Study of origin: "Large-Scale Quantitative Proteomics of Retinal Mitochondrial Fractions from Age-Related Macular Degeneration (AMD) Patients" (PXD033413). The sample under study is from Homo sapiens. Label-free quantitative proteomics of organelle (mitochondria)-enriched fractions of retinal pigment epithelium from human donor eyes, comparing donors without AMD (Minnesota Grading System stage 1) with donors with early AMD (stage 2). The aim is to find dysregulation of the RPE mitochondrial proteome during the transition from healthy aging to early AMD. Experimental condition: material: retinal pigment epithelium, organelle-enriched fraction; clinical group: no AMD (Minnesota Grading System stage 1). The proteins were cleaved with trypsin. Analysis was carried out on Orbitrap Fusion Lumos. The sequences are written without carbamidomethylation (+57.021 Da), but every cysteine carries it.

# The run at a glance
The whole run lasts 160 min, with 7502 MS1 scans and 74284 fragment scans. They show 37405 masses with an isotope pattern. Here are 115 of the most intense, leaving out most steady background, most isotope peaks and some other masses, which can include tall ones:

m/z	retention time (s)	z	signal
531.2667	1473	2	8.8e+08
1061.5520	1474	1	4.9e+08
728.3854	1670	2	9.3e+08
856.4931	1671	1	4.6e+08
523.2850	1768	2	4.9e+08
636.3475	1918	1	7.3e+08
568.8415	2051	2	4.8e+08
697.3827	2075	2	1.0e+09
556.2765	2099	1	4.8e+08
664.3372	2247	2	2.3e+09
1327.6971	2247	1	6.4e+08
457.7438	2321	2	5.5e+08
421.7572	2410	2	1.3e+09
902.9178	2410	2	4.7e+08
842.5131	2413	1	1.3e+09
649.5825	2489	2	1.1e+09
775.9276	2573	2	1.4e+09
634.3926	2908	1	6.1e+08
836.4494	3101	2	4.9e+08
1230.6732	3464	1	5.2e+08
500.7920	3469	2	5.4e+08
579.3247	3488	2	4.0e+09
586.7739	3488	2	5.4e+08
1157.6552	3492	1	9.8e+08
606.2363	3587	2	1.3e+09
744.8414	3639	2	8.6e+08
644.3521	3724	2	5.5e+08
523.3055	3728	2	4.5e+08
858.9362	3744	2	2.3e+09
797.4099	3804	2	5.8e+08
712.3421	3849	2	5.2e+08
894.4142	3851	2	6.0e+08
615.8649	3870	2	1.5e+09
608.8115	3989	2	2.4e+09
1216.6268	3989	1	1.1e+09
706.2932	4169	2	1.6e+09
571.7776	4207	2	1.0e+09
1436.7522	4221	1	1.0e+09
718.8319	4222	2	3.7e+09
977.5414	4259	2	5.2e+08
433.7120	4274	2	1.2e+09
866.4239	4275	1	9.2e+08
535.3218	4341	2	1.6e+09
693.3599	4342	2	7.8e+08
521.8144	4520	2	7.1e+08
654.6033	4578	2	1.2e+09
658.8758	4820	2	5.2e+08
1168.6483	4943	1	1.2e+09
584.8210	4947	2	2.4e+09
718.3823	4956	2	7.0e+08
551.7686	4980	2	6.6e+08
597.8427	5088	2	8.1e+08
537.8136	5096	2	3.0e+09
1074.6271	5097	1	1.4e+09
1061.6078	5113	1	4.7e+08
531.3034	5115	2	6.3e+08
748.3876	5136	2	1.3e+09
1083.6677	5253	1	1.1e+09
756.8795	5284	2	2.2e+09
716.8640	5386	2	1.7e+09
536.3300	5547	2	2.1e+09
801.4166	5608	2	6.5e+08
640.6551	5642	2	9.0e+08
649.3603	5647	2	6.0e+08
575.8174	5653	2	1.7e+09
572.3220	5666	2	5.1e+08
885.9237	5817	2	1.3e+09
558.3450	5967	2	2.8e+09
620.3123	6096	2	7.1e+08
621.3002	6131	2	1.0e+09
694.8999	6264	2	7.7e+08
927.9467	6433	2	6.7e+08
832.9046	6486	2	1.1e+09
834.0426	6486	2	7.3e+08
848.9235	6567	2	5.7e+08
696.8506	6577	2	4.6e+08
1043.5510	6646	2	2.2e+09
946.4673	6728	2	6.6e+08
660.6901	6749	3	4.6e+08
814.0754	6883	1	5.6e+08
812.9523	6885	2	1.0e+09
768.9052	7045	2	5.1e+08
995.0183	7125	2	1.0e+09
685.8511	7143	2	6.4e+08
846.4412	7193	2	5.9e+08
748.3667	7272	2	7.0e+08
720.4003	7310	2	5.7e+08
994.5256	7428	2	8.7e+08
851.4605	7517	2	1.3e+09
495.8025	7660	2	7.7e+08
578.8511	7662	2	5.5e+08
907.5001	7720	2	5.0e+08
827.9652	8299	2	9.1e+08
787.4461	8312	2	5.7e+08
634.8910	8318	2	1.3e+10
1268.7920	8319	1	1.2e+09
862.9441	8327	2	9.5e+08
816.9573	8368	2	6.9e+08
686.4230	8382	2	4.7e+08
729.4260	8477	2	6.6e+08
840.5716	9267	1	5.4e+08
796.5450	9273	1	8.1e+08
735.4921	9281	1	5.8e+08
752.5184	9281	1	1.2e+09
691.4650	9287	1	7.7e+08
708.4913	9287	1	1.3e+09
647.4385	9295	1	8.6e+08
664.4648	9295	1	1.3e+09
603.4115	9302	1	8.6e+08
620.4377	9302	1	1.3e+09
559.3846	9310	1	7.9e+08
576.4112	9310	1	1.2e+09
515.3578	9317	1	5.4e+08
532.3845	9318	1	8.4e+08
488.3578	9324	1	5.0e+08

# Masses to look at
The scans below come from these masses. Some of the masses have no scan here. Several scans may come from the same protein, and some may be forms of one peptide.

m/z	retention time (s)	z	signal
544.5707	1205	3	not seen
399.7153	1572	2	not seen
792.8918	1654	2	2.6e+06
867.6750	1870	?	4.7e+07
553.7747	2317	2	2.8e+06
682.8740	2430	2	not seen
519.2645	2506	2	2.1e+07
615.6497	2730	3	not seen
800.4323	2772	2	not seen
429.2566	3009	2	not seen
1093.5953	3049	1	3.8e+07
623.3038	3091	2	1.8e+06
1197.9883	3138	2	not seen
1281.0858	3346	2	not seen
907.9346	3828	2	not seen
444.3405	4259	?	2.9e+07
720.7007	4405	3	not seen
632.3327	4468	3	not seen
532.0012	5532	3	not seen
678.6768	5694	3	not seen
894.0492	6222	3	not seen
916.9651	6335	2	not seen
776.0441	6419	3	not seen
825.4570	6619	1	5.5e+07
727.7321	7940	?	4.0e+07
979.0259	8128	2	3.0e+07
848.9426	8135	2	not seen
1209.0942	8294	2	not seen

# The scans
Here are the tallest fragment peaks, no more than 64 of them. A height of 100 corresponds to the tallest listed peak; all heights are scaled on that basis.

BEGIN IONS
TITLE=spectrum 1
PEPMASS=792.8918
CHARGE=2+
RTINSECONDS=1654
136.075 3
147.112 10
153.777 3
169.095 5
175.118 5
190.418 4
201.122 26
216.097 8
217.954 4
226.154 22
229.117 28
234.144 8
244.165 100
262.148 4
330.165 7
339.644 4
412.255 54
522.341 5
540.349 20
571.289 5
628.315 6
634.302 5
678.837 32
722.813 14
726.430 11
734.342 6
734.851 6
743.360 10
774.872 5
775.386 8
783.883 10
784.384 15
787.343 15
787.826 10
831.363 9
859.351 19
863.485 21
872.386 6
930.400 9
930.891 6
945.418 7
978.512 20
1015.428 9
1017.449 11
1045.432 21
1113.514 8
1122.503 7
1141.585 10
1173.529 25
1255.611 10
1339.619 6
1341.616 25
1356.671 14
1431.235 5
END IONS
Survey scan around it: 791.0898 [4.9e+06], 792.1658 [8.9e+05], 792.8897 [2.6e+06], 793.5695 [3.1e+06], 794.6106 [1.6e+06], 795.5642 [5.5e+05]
Annotated peaks: y1 (147.112) | y2 (244.165) | y4 (412.255) | y5 (540.349) | y6 (726.430) | y7 (863.485) | y8 (978.512) | y9 (1141.585) | y9^2 (571.289) | y10 (1255.611) | y10^2 (628.315) | y11 (1356.671) | y11^2 (678.837) | y12^2 (743.360) | b2 (229.117) | b3 (330.165) | b7 (859.351) | b8 (1045.432) | b9 (1173.529) | b11 (1341.616) | y2-18 (226.154) | y12-17^2 (734.851) | a2 (201.122) | a7 (831.363) | precursor-18^2 (783.883) | precursor-17^2 (784.384) | internal PA (169.095) | internal TN (216.097) | imm. Y (136.075)
Leading candidate: VETNYDHWKPAPK (99%)

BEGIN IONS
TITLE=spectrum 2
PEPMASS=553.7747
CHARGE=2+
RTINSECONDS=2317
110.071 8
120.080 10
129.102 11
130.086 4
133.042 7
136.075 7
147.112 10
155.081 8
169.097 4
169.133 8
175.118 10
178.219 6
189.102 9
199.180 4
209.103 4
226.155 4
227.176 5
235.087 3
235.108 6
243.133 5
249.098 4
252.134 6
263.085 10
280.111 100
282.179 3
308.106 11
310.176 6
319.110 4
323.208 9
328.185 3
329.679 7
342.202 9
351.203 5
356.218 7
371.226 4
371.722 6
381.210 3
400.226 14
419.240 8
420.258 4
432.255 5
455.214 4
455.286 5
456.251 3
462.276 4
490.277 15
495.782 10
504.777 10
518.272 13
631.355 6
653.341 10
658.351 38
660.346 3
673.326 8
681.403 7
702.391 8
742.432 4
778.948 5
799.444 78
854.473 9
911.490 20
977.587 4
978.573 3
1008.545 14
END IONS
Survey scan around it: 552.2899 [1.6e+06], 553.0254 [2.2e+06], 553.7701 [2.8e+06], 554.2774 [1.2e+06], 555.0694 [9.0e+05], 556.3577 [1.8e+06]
Annotated peaks: y1 (147.112) | y2 (310.176) | y3 (381.210) | y4 (518.272) | y5 (631.355) | y6 (702.391) | y7 (799.444) | y7^2 (400.226) | b2 (308.106) | y1-18 (129.102) | y1-17 (130.086) | a1 (133.042) | a2 (280.111) | internal PA (169.097) | internal HA (209.103) | internal AY (235.108) | internal PAI (282.179) | internal PAIH (419.240) | internal PAIHA (490.277) | internal PAIHAY (653.341) | imm. H (110.071) | imm. F (120.080) | imm. Y (136.075)
Leading candidate: CFPAIHAYK (99%)

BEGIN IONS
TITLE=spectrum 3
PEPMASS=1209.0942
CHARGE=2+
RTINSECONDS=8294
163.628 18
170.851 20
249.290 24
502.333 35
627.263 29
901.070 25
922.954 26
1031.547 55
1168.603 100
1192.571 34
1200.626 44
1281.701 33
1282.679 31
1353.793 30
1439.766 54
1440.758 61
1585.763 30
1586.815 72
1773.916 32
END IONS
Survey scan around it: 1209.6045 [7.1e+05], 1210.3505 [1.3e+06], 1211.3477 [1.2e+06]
Annotated peaks: y4 (502.333) | y9 (1031.547) | y10 (1168.603) | y11 (1281.701) | y13 (1439.766) | y14 (1586.815) | b7-18 (627.263) | y13+i (1440.758)
Leading candidate: DSATAQAWFSAIHSNVNDLLTR (90%)

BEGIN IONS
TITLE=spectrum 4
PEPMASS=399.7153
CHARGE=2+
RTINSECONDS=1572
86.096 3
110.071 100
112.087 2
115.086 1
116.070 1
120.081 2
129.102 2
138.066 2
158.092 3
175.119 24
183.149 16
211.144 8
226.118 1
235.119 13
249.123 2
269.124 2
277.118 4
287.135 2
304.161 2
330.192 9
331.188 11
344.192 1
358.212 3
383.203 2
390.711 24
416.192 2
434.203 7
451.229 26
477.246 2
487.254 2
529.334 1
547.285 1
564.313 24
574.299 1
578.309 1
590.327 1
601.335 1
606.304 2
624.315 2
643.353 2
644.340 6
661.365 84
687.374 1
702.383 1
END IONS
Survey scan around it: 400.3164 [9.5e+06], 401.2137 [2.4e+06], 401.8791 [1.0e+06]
Annotated peaks: y1 (175.119) | b5 (477.246) | b6 (624.315) | y1-17 (158.092) | b3-17 (226.118) | b6-18 (606.304) | precursor-18^2 (390.711) | imm. R-17 (112.087) | imm. F (120.081)
Leading candidate: KGGFSFR (45%)

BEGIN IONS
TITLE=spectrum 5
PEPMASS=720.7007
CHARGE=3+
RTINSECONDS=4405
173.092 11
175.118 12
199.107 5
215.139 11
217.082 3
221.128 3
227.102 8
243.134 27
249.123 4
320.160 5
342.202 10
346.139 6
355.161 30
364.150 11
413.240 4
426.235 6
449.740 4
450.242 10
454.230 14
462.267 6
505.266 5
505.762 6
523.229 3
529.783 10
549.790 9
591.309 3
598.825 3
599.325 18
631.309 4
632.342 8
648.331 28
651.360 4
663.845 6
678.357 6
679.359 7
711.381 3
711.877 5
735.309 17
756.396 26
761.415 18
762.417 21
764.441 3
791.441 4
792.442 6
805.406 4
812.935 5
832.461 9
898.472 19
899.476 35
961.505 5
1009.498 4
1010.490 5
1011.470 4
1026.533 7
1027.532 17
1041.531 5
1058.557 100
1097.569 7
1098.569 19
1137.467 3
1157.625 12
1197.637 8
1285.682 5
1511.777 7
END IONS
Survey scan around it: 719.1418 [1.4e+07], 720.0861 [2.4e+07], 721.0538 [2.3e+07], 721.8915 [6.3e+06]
Annotated peaks: y1 (175.118) | y5 (632.342) | y7 (832.461) | y8 (961.505) | y9 (1058.557) | y9^2 (529.783) | y10 (1157.625) | y11 (1285.682) | y13 (1511.777) | y13^2 (756.396) | y14^2 (812.935) | b2 (173.092) | b3 (320.160) | y9-17 (1041.531) | b6-18 (631.309) | internal FTD-18 (346.139) | internal PEQ (355.161) | internal FTD (364.150) | internal PEQV (454.230)
Leading candidate: TAFTDLPEQVPESISNQKR (99%)

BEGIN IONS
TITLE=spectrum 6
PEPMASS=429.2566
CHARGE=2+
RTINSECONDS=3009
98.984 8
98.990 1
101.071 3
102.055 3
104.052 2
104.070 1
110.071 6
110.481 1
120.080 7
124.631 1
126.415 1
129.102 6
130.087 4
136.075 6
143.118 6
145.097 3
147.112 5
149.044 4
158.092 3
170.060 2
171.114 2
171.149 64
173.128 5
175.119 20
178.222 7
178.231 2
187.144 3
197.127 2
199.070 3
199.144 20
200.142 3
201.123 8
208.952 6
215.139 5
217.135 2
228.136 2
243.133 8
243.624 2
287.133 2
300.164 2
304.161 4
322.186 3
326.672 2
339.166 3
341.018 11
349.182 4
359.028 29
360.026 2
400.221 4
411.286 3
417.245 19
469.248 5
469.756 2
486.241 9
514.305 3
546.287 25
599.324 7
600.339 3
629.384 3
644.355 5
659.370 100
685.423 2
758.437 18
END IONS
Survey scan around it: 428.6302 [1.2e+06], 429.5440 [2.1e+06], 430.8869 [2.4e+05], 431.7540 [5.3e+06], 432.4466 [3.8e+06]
Annotated peaks: y1 (175.119) | y2 (304.161) | y3 (417.245) | y4 (546.287) | y5 (659.370) | y6 (758.437) | b2 (199.144) | y1-17 (158.092) | y2-17 (287.133) | y3-17 (400.221) | a2 (171.149) | internal LE-28 (215.139) | internal LE (243.133) | imm. E (102.055)
Leading candidate: VVLELER (99%)

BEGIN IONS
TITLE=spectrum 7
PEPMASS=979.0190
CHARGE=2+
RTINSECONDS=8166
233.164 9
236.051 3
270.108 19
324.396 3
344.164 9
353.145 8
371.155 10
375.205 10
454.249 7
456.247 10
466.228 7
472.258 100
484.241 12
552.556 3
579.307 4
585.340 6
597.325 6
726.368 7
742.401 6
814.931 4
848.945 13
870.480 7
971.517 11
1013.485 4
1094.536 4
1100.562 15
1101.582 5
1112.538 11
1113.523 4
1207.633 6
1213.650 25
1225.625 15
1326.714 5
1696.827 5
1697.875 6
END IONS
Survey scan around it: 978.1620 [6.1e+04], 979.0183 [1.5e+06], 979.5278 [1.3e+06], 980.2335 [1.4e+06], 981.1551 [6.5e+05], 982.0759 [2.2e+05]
Annotated peaks: y3 (375.205) | y4 (472.258) | y5 (585.340) | y8 (870.480) | y9 (971.517) | y10 (1100.562) | y11 (1213.650) | y12 (1326.714) | y16^2 (848.945) | y4-18 (454.249) | b7-18 (726.368) | a2 (233.164) | internal PGD (270.108) | internal PGDT (371.155) | internal PGDTI (484.241) | internal PGDTIL (597.325)
Leading candidate: IFPGDTILETGEVIPPMK (99%)

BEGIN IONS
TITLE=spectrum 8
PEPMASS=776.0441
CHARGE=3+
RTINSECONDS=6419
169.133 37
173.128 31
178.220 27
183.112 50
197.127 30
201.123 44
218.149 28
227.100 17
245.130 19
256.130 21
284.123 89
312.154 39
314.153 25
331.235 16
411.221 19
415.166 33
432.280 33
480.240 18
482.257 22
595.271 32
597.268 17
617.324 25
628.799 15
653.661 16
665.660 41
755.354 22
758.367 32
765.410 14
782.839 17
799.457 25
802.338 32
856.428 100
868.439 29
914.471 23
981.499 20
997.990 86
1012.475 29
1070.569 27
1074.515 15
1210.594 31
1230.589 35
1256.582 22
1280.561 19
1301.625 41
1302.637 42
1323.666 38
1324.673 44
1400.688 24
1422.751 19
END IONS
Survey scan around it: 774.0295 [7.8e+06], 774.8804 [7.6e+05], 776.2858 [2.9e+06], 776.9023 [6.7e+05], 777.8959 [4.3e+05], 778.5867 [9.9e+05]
Annotated peaks: y2 (218.149) | y3 (331.235) | y4 (432.280) | y7 (799.457) | y8 (914.471) | y10 (1070.569) | y11 (1230.589) | y12 (1301.625) | y13 (1400.688) | y14^2 (758.367) | y16^2 (856.428) | y19^2 (997.990) | y19^3 (665.660) | b2 (201.123) | b12 (1256.582) | b2-18 (183.112) | b3-18 (314.153) | b6-18 (597.268) | a2 (173.128) | internal PV-28 (169.133) | internal PV (197.127) | internal EP (227.100) | internal PGE (284.123) | internal PVD (312.154) | internal PVDV (411.221) | internal MPGE (415.166) | internal PVDVA (482.257) | internal PGEPVD (595.271) | y12+i (1302.637)
Leading candidate: VTMPGEPVDVACGVDHMVTLAK (99%)

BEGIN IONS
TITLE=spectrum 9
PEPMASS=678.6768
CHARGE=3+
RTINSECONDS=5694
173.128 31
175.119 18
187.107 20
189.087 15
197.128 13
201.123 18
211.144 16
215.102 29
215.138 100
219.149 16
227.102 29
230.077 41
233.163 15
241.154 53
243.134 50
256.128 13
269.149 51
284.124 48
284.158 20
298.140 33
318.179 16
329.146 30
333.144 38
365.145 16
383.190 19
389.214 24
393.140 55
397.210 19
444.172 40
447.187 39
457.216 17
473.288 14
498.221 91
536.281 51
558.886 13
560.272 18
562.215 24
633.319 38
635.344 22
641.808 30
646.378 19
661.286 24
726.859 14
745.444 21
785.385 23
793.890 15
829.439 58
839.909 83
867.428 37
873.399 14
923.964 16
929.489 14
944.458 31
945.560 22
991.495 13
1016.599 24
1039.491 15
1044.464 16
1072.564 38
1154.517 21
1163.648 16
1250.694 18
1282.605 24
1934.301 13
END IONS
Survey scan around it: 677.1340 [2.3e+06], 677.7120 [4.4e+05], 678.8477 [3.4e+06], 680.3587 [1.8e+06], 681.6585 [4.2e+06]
Annotated peaks: y3 (318.179) | y4 (389.214) | y5 (536.281) | y6 (635.344) | y10 (1039.491) | y11 (1154.517) | y12 (1282.605) | y12^2 (641.808) | y14^2 (726.859) | y16^2 (839.909) | y16^3 (560.272) | b2 (243.134) | b18^2 (944.458) | y2-17 (187.107) | a2 (215.138) | internal PEA (298.140) | internal PEAV (397.210)
Leading candidate: EILPEAVKDTGDMVFANGK (99%)

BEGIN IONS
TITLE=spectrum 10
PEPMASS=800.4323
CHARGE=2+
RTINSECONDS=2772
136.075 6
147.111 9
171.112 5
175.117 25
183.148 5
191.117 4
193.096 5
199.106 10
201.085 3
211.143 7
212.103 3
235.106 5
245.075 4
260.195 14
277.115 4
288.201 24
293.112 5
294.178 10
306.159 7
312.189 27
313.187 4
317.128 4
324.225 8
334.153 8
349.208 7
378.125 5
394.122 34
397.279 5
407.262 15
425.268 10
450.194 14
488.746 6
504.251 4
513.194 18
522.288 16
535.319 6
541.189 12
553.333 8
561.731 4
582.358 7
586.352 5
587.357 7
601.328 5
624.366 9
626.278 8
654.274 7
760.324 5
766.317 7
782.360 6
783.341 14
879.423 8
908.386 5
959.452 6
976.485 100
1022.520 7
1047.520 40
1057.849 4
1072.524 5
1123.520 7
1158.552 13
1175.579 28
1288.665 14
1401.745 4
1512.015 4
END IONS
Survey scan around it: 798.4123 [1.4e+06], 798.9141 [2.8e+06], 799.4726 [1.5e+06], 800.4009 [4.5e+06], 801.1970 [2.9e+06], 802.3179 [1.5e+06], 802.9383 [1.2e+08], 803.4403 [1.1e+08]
Annotated peaks: y1 (175.117) | y2 (288.201) | y9 (976.485) | y9^2 (488.746) | y10 (1047.520) | y11 (1175.579) | y12 (1288.665) | y13 (1401.745) | b2 (199.106) | b3 (312.189) | b4 (425.268) | b5 (553.333) | b6 (624.366) | y9-17 (959.452) | y11-17 (1158.552) | b3-18 (294.178) | b4-18 (407.262) | b5-18 (535.319) | a2 (171.112) | a4 (397.279) | internal PL-28 (183.148) | internal PL (211.143) | internal PLL (324.225)
Leading candidate: TPLLQAPGGPHQDLR (99%)

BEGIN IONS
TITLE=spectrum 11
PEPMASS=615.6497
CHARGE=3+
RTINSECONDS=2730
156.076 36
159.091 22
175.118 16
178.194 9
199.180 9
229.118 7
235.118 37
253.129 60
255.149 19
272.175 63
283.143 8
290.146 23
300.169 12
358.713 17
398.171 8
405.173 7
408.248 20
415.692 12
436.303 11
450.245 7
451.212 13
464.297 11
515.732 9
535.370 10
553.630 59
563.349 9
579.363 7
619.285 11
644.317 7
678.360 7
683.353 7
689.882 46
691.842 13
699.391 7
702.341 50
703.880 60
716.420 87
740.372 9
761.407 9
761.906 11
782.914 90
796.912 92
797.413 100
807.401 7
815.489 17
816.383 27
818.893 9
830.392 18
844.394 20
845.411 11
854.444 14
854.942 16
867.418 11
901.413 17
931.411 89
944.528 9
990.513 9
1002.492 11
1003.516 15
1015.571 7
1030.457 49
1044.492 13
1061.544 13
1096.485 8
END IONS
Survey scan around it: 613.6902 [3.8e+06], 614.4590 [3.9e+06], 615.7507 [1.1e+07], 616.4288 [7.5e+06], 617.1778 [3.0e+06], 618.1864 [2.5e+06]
Annotated peaks: y1 (156.076) | y2 (253.129) | y6 (716.420) | y6^2 (358.713) | y7 (815.489) | y7^2 (408.248) | y8 (944.528) | y9 (1015.571) | y12^2 (678.360) | y14^3 (553.630) | b5 (619.285) | b7^2 (415.692) | b8 (901.413) | b8^2 (451.212) | b9 (1030.457) | b9^2 (515.732) | b12^2 (691.842) | b13^2 (740.372) | b14^2 (796.912) | y2-18 (235.118) | y6-17 (699.391) | internal PRPI (464.297) | b14^2+i (797.413)
Leading candidate: ADFREPNAEVPRPIPH (99%)

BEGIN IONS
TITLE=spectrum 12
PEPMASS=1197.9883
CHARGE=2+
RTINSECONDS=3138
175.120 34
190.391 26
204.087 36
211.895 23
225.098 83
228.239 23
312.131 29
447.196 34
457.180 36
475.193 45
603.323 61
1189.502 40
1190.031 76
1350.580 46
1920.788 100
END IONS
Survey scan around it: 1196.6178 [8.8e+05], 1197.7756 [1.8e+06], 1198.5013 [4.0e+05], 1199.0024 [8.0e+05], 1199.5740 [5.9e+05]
Annotated peaks: y1 (175.120) | y5 (603.323) | y12 (1350.580) | y18 (1920.788) | b2 (225.098) | b3 (312.131) | b4 (475.193) | b4-18 (457.180) | a4 (447.196)
Leading candidate: HSSYPAGTEDDEGMGEEPSPFR (90%)

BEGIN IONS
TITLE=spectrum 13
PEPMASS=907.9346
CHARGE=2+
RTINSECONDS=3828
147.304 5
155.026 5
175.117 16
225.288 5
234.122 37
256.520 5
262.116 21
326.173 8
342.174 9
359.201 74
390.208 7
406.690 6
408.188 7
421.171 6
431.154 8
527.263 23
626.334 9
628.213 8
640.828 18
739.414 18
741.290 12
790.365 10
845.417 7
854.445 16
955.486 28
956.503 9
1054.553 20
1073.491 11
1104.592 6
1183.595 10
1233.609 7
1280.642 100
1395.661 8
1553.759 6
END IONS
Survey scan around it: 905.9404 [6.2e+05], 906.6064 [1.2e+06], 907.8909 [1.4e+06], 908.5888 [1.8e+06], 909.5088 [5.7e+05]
Annotated peaks: y1 (175.117) | y3 (390.208) | y4 (527.263) | y5 (626.334) | y6 (739.414) | y7 (854.445) | y8 (955.486) | y9 (1054.553) | y10 (1183.595) | y11 (1280.642) | y11^2 (640.828) | y12 (1395.661) | b2 (262.116) | a2 (234.122) | internal FGTD (421.171)
Leading candidate: NFGTDPEVTDLVHNTR (99%)

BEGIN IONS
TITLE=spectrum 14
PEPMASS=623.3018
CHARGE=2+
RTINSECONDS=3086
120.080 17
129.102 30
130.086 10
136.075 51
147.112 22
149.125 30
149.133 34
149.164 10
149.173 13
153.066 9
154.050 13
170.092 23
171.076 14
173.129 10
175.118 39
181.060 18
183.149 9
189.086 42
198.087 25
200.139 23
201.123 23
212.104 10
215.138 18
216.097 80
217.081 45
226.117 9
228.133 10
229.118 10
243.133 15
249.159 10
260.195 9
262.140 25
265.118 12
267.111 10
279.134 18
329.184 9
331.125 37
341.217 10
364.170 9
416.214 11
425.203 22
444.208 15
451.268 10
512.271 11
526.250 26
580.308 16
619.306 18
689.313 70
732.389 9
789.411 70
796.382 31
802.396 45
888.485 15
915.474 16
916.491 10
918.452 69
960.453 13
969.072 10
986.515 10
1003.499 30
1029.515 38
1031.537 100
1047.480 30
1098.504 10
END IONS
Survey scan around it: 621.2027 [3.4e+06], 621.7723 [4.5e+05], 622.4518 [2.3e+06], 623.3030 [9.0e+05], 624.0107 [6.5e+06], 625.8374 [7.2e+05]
Annotated peaks: y1 (147.112) | y2 (262.140) | y3 (425.203) | y4 (526.250) | y5 (689.313) | y6 (802.396) | y7 (915.474) | y8 (1029.515) | b2 (217.081) | b3 (331.125) | b4 (444.208) | y1-18 (129.102) | y1-17 (130.086) | a2 (189.086) | a4 (416.214) | internal NLI (341.217) | imm. Y (136.075)
Leading candidate: SENLIYTYDK (99%)
Probable second peptide in the scan: SQLEGLEESVR (2+), giving y1 (175.118) | b2 (216.097) | b3 (329.184) | y5 (619.306) | y6 (732.389) | y7 (789.411) | y8 (918.452) | y9 (1031.537)

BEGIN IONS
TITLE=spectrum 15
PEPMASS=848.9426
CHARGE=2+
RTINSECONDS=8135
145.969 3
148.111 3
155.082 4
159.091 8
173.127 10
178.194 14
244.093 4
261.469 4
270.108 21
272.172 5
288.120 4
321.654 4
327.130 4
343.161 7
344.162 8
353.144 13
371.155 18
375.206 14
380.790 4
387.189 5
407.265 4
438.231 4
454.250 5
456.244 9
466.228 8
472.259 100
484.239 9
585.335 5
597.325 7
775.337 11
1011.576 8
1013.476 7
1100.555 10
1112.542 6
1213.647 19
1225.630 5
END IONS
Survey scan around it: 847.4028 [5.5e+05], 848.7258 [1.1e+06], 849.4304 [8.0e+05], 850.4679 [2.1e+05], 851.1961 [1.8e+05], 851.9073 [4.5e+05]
Relative to scan 7, the neutral mass is about 260.15 Da lighter. The peaks in common include that scan's y3, y4, y5, y10 and y11.
Annotated peaks: y3 (375.206) | y4 (472.259) | y5 (585.335) | y10 (1100.555) | y11 (1213.647) | b2 (155.082) | b3 (270.108) | b4 (371.155) | b5 (484.239) | b6 (597.325) | b10 (1013.476) | b11 (1112.542) | b12 (1225.630) | y4-18 (454.250) | b4-18 (353.144) | b5-18 (466.228) | a4 (343.161) | a5 (456.244) | internal ETG (288.120) | internal GDTI (387.189) | internal VIPP (407.265)
Leading candidate: PGDTILETGEVIPPMK (99%)

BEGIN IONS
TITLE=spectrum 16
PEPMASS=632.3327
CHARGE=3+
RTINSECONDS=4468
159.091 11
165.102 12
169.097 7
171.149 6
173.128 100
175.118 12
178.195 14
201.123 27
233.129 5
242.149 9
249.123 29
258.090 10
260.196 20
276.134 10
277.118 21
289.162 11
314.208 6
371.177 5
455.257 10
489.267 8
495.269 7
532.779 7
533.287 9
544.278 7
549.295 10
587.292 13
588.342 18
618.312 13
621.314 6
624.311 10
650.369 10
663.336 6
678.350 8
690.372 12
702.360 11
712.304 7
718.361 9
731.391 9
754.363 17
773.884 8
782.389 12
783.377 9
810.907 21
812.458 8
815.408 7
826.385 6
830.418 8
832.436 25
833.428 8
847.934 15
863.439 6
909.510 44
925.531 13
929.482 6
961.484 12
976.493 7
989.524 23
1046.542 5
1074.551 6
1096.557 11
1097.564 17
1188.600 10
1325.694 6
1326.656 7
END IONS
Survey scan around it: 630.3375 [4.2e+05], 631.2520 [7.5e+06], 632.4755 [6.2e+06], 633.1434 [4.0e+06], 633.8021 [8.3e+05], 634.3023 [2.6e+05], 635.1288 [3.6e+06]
Annotated peaks: y2 (260.196) | y4 (489.267) | y5 (618.312) | y6 (731.391) | y7 (832.436) | y8 (961.484) | y9 (1074.551) | y10 (1188.600) | y11 (1325.694) | y11^2 (663.336) | y14^2 (847.934) | b2 (201.123) | b3 (314.208) | y7-17 (815.408) | y12-18^2 (718.361) | y13-18^2 (782.389) | b9-17 (1046.542) | a2 (173.128)
Leading candidate: SIIQQHNLETLENDIK (99%)

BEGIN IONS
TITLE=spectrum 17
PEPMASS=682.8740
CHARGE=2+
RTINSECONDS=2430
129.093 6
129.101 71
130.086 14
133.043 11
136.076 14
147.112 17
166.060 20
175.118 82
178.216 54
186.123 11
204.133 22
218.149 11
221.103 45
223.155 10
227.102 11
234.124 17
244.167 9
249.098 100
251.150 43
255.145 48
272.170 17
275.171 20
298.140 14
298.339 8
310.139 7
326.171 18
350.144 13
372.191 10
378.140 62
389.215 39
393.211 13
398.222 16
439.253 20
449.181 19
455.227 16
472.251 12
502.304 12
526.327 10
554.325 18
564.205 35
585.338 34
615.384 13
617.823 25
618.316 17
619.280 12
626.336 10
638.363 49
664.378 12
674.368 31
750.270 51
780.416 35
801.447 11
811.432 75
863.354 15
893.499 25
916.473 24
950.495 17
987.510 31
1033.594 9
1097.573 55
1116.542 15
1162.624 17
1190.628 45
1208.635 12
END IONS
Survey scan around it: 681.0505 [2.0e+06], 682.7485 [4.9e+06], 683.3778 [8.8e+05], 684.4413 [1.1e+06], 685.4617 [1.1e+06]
Annotated peaks: y1 (175.118) | y4 (472.251) | y5 (585.338) | y7 (811.432) | y10^2 (626.336) | b2 (251.150) | b3 (398.222) | b4 (554.325) | b6 (780.416) | b7 (893.499) | b10 (1190.628) | y4-17 (455.227) | y8-17 (950.495) | y9-17 (1097.573) | y10-17^2 (617.823) | a2 (223.155) | a4 (526.327) | precursor-17^2 (674.368) | internal PAE (298.140)
Leading candidate: IHFRPELPAER (99%)

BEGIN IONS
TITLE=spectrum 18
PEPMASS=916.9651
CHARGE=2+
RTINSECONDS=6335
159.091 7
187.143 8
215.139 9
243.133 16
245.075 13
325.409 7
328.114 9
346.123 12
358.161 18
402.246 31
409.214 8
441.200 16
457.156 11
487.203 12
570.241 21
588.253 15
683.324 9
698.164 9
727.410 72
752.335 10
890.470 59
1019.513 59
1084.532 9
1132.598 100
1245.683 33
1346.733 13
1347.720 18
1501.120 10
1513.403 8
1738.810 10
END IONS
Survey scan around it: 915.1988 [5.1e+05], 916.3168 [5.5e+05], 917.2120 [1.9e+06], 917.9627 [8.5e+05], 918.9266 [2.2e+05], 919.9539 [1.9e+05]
Annotated peaks: y3 (402.246) | y6 (727.410) | y7 (890.470) | y8 (1019.513) | y9 (1132.598) | y10 (1245.683) | y11 (1346.733) | b2 (243.133) | b3 (358.161) | b4 (487.203) | b5 (588.253) | b5-18 (570.241) | b6-18 (683.324) | a2 (215.139) | internal ED (245.075) | internal DET-18 (328.114) | internal DET (346.123)
Leading candidate: LEDETILEYPIDVQR (99%)

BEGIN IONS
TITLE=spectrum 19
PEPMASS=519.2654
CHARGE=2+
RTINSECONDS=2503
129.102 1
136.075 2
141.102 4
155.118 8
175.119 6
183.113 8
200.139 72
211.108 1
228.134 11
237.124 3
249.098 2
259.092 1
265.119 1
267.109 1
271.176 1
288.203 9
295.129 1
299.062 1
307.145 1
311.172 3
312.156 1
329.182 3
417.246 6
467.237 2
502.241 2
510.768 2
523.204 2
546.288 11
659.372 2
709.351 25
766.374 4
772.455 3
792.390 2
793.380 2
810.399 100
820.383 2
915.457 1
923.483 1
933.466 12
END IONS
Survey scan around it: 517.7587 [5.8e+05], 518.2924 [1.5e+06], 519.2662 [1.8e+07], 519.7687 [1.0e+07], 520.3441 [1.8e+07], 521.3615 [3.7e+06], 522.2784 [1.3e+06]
Annotated peaks: y1 (175.119) | y2 (288.203) | y3 (417.246) | y4 (546.288) | y5 (709.351) | y6 (810.399) | y7 (923.483) | b2 (228.134) | b3 (329.182) | y2-17 (271.176) | y6-18 (792.390) | y6-17 (793.380) | b2-17 (211.108) | b3-18 (311.172) | b3-17 (312.156) | a2 (200.139) | internal TY-28 (237.124) | internal EE (259.092) | internal TY (265.119) | internal TYEE (523.204) | imm. Y (136.075)
Leading candidate: NITYEELR (99%)

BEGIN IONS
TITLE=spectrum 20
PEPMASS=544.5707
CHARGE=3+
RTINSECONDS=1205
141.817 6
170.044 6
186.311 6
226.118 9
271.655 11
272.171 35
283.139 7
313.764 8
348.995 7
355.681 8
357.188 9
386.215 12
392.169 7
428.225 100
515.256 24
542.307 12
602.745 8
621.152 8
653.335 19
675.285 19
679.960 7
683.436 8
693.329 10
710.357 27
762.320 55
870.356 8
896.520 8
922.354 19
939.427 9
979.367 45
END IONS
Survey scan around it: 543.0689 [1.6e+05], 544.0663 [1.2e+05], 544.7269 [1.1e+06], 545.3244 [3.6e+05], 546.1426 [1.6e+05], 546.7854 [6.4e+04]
Annotated peaks: y2 (272.171) | y3 (386.215) | y4 (515.256) | y5 (675.285) | y6 (762.320) | y7 (922.354) | y8 (979.367) | y10^2 (602.745) | b3 (357.188) | b4 (428.225) | b6 (653.335) | b7 (710.357) | b7^2 (355.681) | b7-17 (693.329) | internal PQ (226.118) | internal PQG (283.139)
Leading candidate: RAEAPQGCSCENPR (99%)

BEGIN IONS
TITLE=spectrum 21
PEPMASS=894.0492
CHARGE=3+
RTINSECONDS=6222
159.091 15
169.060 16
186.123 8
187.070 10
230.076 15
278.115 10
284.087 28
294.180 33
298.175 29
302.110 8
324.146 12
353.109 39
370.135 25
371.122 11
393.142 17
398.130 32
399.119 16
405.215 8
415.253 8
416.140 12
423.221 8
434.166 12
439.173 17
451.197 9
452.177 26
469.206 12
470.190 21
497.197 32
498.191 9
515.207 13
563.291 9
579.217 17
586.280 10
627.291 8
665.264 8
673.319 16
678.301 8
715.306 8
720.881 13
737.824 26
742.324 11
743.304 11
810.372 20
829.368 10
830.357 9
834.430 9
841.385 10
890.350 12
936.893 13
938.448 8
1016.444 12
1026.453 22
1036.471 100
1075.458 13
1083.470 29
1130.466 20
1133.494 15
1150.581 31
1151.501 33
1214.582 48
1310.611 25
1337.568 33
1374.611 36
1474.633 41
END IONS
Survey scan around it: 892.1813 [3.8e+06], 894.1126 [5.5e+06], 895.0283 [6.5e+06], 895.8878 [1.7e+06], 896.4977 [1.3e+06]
Annotated peaks: y2 (294.180) | y3 (423.221) | y4 (586.280) | y5 (673.319) | y6 (810.372) | y8 (1036.471) | y9 (1151.501) | y10 (1337.568) | y11 (1474.633) | y11^2 (737.824) | y15^2 (1026.453) | y16^2 (1083.470) | b2 (187.070) | b4 (416.140) | b5 (515.207) | y3-18 (405.215) | y9-18 (1133.494) | b2-18 (169.060) | b3-18 (284.087) | b4-18 (398.130) | b4-17 (399.119) | b5-18 (497.197) | b5-17 (498.191) | internal DN (230.076) | internal NY (278.115) | internal DW (302.110) | internal HW (324.146) | internal NYD (393.142) | internal HWD (439.173) | internal NYDW (579.217) | imm. W (159.091)
Leading candidate: EGDNVNYDWIHWDPEHSYEFK (99%)

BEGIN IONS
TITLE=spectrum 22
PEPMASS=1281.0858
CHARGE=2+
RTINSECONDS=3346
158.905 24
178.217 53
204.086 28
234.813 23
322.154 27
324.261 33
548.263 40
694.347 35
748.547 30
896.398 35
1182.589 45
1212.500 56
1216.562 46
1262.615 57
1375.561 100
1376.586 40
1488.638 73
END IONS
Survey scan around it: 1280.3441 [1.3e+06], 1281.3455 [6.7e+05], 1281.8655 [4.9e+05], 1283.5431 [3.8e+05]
Annotated peaks: y7 (896.398) | y10 (1212.500) | y11 (1375.561) | y12 (1488.638)
Leading candidate: TSTNLNSQQVIYSDNNGYQMQR (60%)

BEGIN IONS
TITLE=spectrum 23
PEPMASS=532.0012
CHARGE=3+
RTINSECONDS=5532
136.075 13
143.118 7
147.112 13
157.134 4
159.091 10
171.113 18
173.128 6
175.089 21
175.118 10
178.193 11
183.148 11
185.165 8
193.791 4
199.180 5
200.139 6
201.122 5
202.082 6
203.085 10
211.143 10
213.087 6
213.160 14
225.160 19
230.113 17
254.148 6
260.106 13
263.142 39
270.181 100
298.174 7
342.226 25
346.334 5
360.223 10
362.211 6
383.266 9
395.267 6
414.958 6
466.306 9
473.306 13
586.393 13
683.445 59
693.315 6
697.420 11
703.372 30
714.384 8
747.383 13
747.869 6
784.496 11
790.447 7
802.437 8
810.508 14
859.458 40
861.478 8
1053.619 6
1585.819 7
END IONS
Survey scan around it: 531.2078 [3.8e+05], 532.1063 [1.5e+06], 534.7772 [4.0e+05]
Annotated peaks: y1 (147.112) | y4 (360.223) | y5 (473.306) | y6 (586.393) | y7 (683.445) | y7^2 (342.226) | y8 (784.496) | b7 (697.420) | b8 (810.508) | y2-18 (200.139) | y2-17 (201.122) | y11-18 (1053.619) | a2 (157.134) | internal PLS (298.174) | internal PLIA (395.267)
Leading candidate: IAKPLSSLTPLIAAAK (90%)

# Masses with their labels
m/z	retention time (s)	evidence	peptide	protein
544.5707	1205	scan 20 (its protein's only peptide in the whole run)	RAEAPQGCSCENPR	KLHDC7A (rests on one peptide)
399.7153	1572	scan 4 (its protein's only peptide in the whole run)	KGGFSFR (only a guess)	QRFP, if the peptide is right (rests on one peptide)
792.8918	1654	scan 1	VETNYDHWKPAPK	NAAA
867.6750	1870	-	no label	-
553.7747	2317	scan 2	CFPAIHAYK	SLC44A2
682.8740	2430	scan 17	IHFRPELPAER	MAOA
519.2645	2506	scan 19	NITYEELR	OCIAD1
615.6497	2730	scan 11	ADFREPNAEVPRPIPH	OCIAD1
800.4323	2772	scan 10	TPLLQAPGGPHQDLR	TCIRG1
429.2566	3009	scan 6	VVLELER	NAAA
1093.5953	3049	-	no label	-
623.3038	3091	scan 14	SENLIYTYDK	TGFBRAP1
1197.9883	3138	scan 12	HSSYPAGTEDDEGMGEEPSPFR	BAD
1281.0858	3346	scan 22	TSTNLNSQQVIYSDNNGYQMQR (uncertain)	MAN2B2, if the peptide is right
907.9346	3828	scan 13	NFGTDPEVTDLVHNTR	CPD
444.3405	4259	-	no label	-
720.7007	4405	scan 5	TAFTDLPEQVPESISNQKR	SNTB1
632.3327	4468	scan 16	SIIQQHNLETLENDIK	PIK3C2A
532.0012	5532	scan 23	IAKPLSSLTPLIAAAK	PAK1
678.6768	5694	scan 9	EILPEAVKDTGDMVFANGK	MYRF
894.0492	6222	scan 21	EGDNVNYDWIHWDPEHSYEFK	GBE1
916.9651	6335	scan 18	LEDETILEYPIDVQR	MYO5B
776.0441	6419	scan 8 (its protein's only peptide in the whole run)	VTMPGEPVDVACGVDHMVTLAK	RCC1L (rests on one peptide)
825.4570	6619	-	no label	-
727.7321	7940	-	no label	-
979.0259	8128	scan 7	IFPGDTILETGEVIPPMK	NDUFB6
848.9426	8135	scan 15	PGDTILETGEVIPPMK	NDUFB6
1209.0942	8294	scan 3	DSATAQAWFSAIHSNVNDLLTR	SNTB1

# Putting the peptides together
- Scans 1 and 6: 2 peptides of N-acylethanolamine-hydrolyzing acid amidase (NAAA, Q02083). These scans cover residues 83-89 and 284-296 of its 359 residues.
- Scans 3 and 5: 2 peptides of Beta-1-syntrophin (SNTB1, Q13884). These scans cover residues 93-111 and 282-303 of its 538 residues.
- Scans 7 and 15: 2 peptides of NADH dehydrogenase [ubiquinone] 1 beta subcomplex subunit 6 (NDUFB6, O95139). These scans cover residues 104-121 of its 128 residues.
- Scans 11 and 19: 2 peptides of OCIA domain-containing protein 1 (OCIAD1, Q9NX40). These scans cover residues 5-20 and 196-203 of its 245 residues.